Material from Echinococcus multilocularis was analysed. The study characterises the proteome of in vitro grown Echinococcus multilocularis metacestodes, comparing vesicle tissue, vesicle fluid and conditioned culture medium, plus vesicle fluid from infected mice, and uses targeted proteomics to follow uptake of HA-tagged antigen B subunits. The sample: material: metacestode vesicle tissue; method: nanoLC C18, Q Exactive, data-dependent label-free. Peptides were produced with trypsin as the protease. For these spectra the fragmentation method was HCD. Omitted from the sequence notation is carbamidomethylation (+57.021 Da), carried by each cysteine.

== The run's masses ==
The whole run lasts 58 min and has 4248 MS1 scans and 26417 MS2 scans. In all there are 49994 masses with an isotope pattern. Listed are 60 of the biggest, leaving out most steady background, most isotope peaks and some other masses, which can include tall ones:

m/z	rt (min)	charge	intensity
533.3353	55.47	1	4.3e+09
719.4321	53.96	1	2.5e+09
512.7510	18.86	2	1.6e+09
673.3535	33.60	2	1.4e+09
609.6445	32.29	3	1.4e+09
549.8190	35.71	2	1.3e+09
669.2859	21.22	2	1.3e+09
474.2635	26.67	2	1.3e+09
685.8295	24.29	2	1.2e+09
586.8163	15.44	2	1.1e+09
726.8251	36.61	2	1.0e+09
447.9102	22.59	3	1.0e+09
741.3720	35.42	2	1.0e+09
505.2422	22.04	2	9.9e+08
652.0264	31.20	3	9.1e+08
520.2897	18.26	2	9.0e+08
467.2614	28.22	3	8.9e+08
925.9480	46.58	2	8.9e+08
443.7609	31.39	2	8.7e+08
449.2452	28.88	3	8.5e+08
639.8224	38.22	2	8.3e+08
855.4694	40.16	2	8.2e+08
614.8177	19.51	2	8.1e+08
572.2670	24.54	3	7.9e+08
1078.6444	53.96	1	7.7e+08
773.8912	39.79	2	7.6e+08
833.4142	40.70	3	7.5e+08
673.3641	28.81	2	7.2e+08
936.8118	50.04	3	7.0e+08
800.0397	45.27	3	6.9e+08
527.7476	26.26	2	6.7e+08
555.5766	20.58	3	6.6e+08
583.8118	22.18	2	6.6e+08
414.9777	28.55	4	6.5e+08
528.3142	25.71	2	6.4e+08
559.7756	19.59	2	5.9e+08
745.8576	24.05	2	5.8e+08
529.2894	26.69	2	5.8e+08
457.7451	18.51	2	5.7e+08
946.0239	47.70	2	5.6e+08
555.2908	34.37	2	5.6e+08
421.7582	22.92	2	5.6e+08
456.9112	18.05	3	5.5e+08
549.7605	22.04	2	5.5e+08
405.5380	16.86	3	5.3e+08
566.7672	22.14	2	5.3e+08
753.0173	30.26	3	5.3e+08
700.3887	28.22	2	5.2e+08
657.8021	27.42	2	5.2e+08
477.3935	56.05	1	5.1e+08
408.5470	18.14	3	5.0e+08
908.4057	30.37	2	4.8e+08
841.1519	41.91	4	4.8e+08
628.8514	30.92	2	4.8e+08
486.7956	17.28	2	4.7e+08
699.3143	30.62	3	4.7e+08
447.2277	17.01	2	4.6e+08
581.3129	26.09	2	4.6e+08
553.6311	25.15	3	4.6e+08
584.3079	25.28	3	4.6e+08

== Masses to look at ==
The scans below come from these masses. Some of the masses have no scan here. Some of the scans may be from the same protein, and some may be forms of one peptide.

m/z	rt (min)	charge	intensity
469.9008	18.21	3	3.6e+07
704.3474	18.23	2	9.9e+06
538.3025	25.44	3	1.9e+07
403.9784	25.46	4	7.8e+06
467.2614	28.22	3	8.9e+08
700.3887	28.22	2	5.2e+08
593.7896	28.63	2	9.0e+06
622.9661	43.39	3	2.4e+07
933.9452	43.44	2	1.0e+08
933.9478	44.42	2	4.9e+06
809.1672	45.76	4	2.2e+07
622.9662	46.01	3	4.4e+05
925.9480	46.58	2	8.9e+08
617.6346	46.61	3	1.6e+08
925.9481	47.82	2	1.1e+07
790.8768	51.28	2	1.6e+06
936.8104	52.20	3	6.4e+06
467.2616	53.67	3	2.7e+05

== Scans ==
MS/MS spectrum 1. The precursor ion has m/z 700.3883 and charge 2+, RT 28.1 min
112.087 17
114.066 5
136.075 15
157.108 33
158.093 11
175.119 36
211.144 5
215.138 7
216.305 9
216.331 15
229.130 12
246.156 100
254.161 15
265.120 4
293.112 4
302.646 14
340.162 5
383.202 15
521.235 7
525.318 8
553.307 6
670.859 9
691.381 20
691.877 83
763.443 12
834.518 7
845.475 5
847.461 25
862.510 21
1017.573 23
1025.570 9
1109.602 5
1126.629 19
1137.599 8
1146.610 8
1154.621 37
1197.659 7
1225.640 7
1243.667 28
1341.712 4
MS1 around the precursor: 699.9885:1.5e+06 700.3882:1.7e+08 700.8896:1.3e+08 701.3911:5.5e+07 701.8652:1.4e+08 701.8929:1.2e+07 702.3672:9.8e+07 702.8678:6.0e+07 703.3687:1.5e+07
Ions assigned: imm R-NH3 = 112.087, imm Y = 136.075, y1-H2O = 157.108, y1-NH3 = 158.093, y1 = 175.119, internal IP = 211.144, y2-NH3 = 229.130, y2 = 246.156, b2 = 254.161, internal YE = 293.112, b3 = 383.202, y4-NH3 = 521.235, b5 = 553.307, precursor-H2O++ = 691.381, precursor-NH3++ = 691.877, b7 = 763.443, a8 = 834.518, b8-NH3 = 845.475, y7 = 847.461, b8 = 862.510, y9 = 1017.573, b9 = 1025.570, a10 = 1126.629, b10-NH3 = 1137.599, y10 = 1146.610, b10 = 1154.621, a11 = 1197.659, b11 = 1225.640, y11 = 1243.667
What it could be:
1. RPEGIPLVYEAR - 99%

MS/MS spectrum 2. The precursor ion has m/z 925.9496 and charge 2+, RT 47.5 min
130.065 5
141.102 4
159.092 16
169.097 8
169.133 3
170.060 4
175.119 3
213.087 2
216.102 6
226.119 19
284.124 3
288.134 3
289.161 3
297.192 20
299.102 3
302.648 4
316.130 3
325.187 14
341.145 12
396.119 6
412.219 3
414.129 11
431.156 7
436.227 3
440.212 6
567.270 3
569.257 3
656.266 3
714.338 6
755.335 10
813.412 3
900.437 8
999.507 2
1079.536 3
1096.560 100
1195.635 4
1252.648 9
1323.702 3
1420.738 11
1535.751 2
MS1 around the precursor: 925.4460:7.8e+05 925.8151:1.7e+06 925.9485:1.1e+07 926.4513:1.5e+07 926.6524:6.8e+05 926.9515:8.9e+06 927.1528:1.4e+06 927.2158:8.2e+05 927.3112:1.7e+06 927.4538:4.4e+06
Ions assigned: internal PA-CO = 141.102, imm W = 159.092, internal PA = 169.097, y1 = 175.119, internal DP = 213.087, internal PAG = 226.119, internal DPA = 284.124, a2 = 288.134, y3 = 289.161, b2 = 316.130, internal PAGV = 325.187, internal DPAG = 341.145, b3 = 431.156, y4 = 436.227, y5 = 567.270, b6 = 656.266, y6 = 714.338, b7 = 755.335, y7 = 813.412, y8 = 900.437, y9 = 999.507, y10-NH3 = 1079.536, y10 = 1096.560, y11 = 1195.635, y12 = 1252.648, y14 = 1420.738
What it could be:
1. WEDPAGVPVSVFMFGGR - 99%

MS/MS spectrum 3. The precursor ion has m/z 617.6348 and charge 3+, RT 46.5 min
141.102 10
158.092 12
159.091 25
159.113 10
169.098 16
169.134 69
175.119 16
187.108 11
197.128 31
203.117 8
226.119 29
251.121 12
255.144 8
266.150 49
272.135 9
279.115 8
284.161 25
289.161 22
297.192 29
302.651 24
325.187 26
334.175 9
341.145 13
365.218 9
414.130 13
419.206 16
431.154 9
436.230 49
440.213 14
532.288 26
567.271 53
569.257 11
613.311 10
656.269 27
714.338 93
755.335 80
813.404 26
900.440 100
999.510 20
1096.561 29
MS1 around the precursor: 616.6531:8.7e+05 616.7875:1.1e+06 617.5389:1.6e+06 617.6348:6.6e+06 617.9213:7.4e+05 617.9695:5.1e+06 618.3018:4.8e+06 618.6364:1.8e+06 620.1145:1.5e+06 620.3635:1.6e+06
The same neutral mass as scan 2, in a different charge state. Shared peaks include that scan's y3, y4, y5, y6, y7, y8, y9 and y10.
Ions assigned: internal PA-CO = 141.102, y1-NH3 = 158.092, imm W = 159.091, internal VS-CO = 159.113, internal PA = 169.098, internal VP-CO = 169.134, y1 = 175.119, internal VS = 187.108, internal VP = 197.128, internal PAG = 226.119, internal FM-CO = 251.121, internal PVS-H2O = 266.150, y3-NH3 = 272.135, internal FM = 279.115, internal PVS = 284.161, y3 = 289.161, internal PAGV = 325.187, internal SVF = 334.175, internal DPAG = 341.145, y4-NH3 = 419.206, b3 = 431.154, y4 = 436.230, y5 = 567.271, b6 = 656.269, y6 = 714.338, b7 = 755.335, y7 = 813.404, y8 = 900.440, y9 = 999.510, y10 = 1096.561
What it could be:
1. WEDPAGVPVSVFMFGGR - 99%

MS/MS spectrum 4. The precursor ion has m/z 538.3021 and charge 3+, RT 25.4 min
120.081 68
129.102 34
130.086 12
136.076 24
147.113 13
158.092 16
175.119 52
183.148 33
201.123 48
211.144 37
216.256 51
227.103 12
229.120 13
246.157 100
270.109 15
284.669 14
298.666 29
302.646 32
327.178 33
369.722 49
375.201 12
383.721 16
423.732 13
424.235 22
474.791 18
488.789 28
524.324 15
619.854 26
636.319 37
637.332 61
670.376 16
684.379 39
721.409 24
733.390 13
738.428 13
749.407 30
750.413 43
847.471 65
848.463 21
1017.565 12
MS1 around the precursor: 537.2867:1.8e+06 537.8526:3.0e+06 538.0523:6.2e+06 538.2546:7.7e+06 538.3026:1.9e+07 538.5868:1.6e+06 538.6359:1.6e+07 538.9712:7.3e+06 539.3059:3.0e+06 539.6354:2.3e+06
Relative to scan 1, the neutral mass is about 213.12 Da heavier. Recurring here: that scan's y1, y2, y7 and y9.
Ions assigned: imm Y = 136.076, y1-NH3 = 158.092, y1 = 175.119, internal IP-CO = 183.148, internal IP = 211.144, internal PE = 227.103, y2 = 246.157, b5++ = 298.666, b6++ = 327.178, y3 = 375.201, b7++ = 383.721, b8-NH3++ = 423.732, y7++ = 424.235, b9++ = 488.789, b11++ = 619.854, b6-NH3 = 636.319, y5 = 637.332, b12++ = 684.379, y6-NH3 = 733.390, b7-NH3 = 749.407, y6 = 750.413, y7 = 847.471, y9 = 1017.565
What it could be:
1. GRRPEGIPLVYEAR - 99%

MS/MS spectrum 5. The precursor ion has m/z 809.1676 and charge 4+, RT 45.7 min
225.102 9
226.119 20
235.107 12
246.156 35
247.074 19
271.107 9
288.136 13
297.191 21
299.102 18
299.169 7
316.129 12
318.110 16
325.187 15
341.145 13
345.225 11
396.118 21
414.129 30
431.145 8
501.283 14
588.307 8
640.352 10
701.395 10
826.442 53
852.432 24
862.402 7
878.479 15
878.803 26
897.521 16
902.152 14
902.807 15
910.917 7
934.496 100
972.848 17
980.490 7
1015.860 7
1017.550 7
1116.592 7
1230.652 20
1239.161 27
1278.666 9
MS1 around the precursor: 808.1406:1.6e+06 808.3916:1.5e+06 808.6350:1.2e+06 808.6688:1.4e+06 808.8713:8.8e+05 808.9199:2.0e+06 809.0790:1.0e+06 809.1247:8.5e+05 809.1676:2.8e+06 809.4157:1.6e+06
Ions assigned: internal PAG = 226.119, y2 = 246.156, a2 = 288.136, b2 = 316.129, internal PAGV = 325.187, internal DPAG = 341.145, y22+++ = 826.442, y24+++ = 878.479, y25+++ = 902.152, y26+++ = 934.496, y27+++ = 972.848, y28+++ = 1015.860, y22-NH3++ = 1230.652, y22++ = 1239.161
What it could be:
1. WEDPAGVPVSVFMFGGRRPEGIPLVYEAR picked at isotope +2 - 55%

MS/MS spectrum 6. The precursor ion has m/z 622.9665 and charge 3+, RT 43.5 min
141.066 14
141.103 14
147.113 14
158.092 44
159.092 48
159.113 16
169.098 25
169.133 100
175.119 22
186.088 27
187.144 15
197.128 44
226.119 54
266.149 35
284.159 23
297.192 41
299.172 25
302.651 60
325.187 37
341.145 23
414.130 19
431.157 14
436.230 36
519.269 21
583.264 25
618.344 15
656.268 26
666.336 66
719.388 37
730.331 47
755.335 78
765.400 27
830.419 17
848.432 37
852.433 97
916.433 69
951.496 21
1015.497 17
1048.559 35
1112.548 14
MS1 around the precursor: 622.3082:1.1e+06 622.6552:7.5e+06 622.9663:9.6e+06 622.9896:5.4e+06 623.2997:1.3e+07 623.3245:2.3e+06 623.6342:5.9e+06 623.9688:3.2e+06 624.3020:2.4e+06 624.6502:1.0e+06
Relative to scan 2, this peptide measures about 15.99 Da heavier. The peaks in common include scan 2's b3, b6, b7, y1 and y4. Shifted by that mass: that scan's y5 to 583.264, y6 to 730.331, y8 to 916.433, y9 to 1015.497, y10 to 1112.548.
Ions assigned: y1-NH3 = 158.092, imm W = 159.092, y1 = 175.119, internal PAG = 226.119, internal PVS-H2O = 266.149, internal PVS = 284.159, internal PAGV = 325.187, internal DPAG = 341.145, b3 = 431.157, y4 = 436.230, y5-CH4SO = 519.269, y5 = 583.264, b6 = 656.268, y6-CH4SO = 666.336, y6 = 730.331, b7 = 755.335, y7-CH4SO = 765.400, y8-CH4SO = 852.433, y8 = 916.433, y9 = 1015.497, y10-CH4SO = 1048.559, y10 = 1112.548
What it could be:
1. WEDPAGVPVSVFM[Oxidation]FGGR - 99%

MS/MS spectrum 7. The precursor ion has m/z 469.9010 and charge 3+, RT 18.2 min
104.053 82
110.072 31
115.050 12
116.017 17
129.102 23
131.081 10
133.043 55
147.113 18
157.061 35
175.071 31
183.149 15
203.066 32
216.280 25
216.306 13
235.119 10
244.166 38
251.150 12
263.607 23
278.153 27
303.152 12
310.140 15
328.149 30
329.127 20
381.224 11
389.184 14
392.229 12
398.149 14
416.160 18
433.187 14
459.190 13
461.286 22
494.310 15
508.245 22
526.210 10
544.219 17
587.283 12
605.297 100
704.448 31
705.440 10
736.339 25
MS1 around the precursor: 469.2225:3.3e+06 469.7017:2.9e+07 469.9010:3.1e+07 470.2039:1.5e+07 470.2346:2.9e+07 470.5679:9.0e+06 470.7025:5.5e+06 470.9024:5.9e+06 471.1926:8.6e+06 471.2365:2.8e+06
Ions assigned: imm H = 110.072, y1-H2O = 129.102, a1 = 133.043, y1 = 147.113, y2 = 244.166, b3 = 329.127, y3 = 381.224, b4-H2O = 398.149, b4 = 416.160, internal PIIH = 461.286, y4 = 494.310, b5-H2O = 526.210, b5 = 544.219, y6 = 704.448
What it could be:
1. CPASQCPIIHPK - 99%

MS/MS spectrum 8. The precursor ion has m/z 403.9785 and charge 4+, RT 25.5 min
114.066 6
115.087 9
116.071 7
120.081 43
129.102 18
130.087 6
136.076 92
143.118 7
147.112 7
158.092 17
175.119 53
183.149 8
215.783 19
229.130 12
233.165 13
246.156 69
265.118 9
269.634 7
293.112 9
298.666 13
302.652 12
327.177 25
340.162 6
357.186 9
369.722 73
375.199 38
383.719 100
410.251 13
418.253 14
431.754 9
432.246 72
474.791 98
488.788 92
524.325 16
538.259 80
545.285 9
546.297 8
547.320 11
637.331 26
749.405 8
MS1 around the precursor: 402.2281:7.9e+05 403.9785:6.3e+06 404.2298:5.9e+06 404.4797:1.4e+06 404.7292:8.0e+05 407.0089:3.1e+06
The same neutral mass as scan 4, at another charge and at about the same time. Shared peaks include that scan's b5++, b6++, b7++, b9++, y1, y2, y3 and y5.
Ions assigned: imm Y = 136.076, y1-NH3 = 158.092, y1 = 175.119, y2-NH3 = 229.130, y2 = 246.156, internal YE-CO = 265.118, y4++ = 269.634, internal YE = 293.112, b5++ = 298.666, b6++ = 327.177, y3-H2O = 357.186, y3 = 375.199, b7++ = 383.719, b8++ = 432.246, b9++ = 488.788, y4 = 538.259, y5 = 637.331, b7-NH3 = 749.405
What it could be:
1. GRRPEGIPLVYEAR - 99%

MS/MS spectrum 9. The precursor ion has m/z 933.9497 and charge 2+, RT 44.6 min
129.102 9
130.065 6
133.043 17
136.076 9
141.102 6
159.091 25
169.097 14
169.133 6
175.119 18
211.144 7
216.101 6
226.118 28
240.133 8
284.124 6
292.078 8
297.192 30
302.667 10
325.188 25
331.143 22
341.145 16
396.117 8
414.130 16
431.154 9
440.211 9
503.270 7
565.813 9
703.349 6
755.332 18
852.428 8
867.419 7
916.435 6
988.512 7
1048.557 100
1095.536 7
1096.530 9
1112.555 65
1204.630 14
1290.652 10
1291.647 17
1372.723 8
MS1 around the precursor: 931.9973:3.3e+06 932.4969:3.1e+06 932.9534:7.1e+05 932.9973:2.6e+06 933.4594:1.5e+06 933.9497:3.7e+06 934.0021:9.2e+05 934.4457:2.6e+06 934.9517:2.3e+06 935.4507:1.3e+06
The same neutral mass as scan 6, in a different charge state. The peaks in common include scan 6's b3, b7, y1, y8 and y10.
Ions assigned: imm W = 159.091, y1 = 175.119, internal PAG = 226.118, internal DPA = 284.124, internal PAGV = 325.188, internal DPAG = 341.145, b3 = 431.154, b7 = 755.332, y8 = 916.435, y10-CH4SO = 1048.557, y10-NH3 = 1095.536, y10 = 1112.555
What it could be:
1. WEDPAGVPVSVFM[Oxidation]FGGR - 90%

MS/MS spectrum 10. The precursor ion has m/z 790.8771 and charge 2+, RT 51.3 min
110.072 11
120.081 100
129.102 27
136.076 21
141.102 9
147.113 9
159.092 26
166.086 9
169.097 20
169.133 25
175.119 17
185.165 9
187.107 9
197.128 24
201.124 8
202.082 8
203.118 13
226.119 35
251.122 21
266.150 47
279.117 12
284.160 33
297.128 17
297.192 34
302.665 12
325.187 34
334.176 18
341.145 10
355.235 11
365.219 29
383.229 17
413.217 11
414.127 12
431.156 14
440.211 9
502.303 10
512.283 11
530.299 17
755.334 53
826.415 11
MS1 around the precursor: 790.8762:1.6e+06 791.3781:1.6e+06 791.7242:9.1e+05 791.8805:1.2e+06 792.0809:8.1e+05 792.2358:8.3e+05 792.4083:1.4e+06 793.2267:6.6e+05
Compared with scan 3, the neutral mass is about 270.14 Da lighter. The peaks in common include scan 3's b3 and b7. Moved by the same mass: scan 3's y4 to 166.086 (y1 here), y5 to 297.128 (y2 here), y10 to 826.415 (y7 here).
Ions assigned: imm F = 120.081, imm W = 159.092, y1 = 166.086, internal PAG = 226.119, internal PVS-H2O = 266.150, y2-H2O = 279.117, internal PVS = 284.160, y2 = 297.128, internal PAGV = 325.187, internal SVF = 334.176, internal DPAG = 341.145, internal VPVS = 383.229, b3 = 431.156, internal PVSVF = 530.299, b7 = 755.334, y7 = 826.415
What it could be:
1. WEDPAGVPVSVFMF - 80%

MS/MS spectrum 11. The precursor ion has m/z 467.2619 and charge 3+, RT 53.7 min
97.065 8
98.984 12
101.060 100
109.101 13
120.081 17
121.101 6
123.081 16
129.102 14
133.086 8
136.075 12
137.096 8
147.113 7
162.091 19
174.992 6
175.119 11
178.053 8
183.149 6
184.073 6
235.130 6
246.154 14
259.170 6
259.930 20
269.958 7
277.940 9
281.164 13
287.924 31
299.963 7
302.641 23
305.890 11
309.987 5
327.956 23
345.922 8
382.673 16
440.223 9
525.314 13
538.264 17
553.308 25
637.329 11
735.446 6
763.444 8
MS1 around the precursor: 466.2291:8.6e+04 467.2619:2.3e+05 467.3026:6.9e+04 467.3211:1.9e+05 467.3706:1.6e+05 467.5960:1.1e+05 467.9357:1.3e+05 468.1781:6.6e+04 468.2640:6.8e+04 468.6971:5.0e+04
The same neutral mass as scan 1, at another charge, but 26 min later. Recurring here: scan 1's b5, b7, y1 and y2.
Ions assigned: imm Y = 136.075, y1 = 175.119, y2 = 246.154, b4 = 440.223, a5 = 525.314, y4 = 538.264, b5 = 553.308, y5 = 637.329, a7 = 735.446, b7 = 763.444
What it could be:
1. RPEGIPLVYEAR - 99%

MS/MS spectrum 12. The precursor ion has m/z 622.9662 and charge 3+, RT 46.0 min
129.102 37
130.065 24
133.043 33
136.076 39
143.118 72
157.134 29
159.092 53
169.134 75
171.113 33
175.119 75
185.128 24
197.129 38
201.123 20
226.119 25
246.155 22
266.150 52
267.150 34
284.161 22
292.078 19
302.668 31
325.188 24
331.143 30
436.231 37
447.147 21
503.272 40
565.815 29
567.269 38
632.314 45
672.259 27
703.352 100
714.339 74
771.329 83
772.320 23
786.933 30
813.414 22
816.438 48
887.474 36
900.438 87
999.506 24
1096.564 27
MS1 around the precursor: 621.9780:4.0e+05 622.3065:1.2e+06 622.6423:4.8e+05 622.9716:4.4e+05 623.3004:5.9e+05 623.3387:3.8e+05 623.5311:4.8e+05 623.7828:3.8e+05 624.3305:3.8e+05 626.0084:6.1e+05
Compared with scan 2, this peptide measures about 15.99 Da heavier. Shared peaks include that scan's y1, y4, y5, y6, y7, y8, y9 and y10. Shifted by that mass: scan 2's b3 to 447.147, b6 to 672.259, b7 to 771.329.
Ions assigned: imm W = 159.092, y1 = 175.119, internal PAG = 226.119, internal PVS-H2O = 266.150, internal PVS = 284.161, internal PAGV = 325.188, y4 = 436.231, b3 = 447.147, y5 = 567.269, b6 = 672.259, y6 = 714.339, b7 = 771.329, y7 = 813.414, y8 = 900.438, y9 = 999.506, y10 = 1096.564
What it could be:
1. W[Oxidation]EDPAGVPVSVFMFGGR - 95%

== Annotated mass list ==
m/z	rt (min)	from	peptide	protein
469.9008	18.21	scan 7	CPASQCPIIHPK	phosphoenolpyruvate carboxykinase (GTP) (I3NX80)
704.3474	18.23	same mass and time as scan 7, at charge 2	CPASQCPIIHPK	phosphoenolpyruvate carboxykinase (GTP) (I3NX80)
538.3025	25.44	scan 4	GRRPEGIPLVYEAR	phosphoenolpyruvate carboxykinase (GTP) (I3NX80)
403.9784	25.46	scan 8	GRRPEGIPLVYEAR	phosphoenolpyruvate carboxykinase (GTP) (I3NX80)
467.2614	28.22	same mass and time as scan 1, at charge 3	RPEGIPLVYEAR	phosphoenolpyruvate carboxykinase (GTP) (I3NX80)
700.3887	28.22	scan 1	RPEGIPLVYEAR	phosphoenolpyruvate carboxykinase (GTP) (I3NX80)
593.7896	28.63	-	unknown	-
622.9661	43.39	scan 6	WEDPAGVPVSVFM[Oxidation]FGGR	phosphoenolpyruvate carboxykinase (GTP) (I3NX80)
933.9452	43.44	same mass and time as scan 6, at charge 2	WEDPAGVPVSVFM[Oxidation]FGGR	phosphoenolpyruvate carboxykinase (GTP) (I3NX80)
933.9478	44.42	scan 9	WEDPAGVPVSVFM[Oxidation]FGGR	phosphoenolpyruvate carboxykinase (GTP) (I3NX80)
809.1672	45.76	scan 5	WEDPAGVPVSVFMFGGRRPEGIPLVYEAR picked at isotope +2 (uncertain)	phosphoenolpyruvate carboxykinase (GTP) (I3NX80), if the peptide is right
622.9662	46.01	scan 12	W[Oxidation]EDPAGVPVSVFMFGGR	phosphoenolpyruvate carboxykinase (GTP) (I3NX80)
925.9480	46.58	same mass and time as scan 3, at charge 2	WEDPAGVPVSVFMFGGR	phosphoenolpyruvate carboxykinase (GTP) (I3NX80)
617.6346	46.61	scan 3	WEDPAGVPVSVFMFGGR	phosphoenolpyruvate carboxykinase (GTP) (I3NX80)
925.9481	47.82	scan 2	WEDPAGVPVSVFMFGGR	phosphoenolpyruvate carboxykinase (GTP) (I3NX80)
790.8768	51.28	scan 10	WEDPAGVPVSVFMF (uncertain)	phosphoenolpyruvate carboxykinase (GTP) (I3NX80), if the peptide is right
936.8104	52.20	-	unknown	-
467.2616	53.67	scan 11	RPEGIPLVYEAR	phosphoenolpyruvate carboxykinase (GTP) (I3NX80)

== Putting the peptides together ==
- Scans 1, 2, 3, 4, 6, 7, 8, 9, 11 and 12: 4 peptides of phosphoenolpyruvate carboxykinase (GTP) (I3NX80). These scans cover residues 432-472 of its 644 residues. Scans 5 and 10 may belong here too.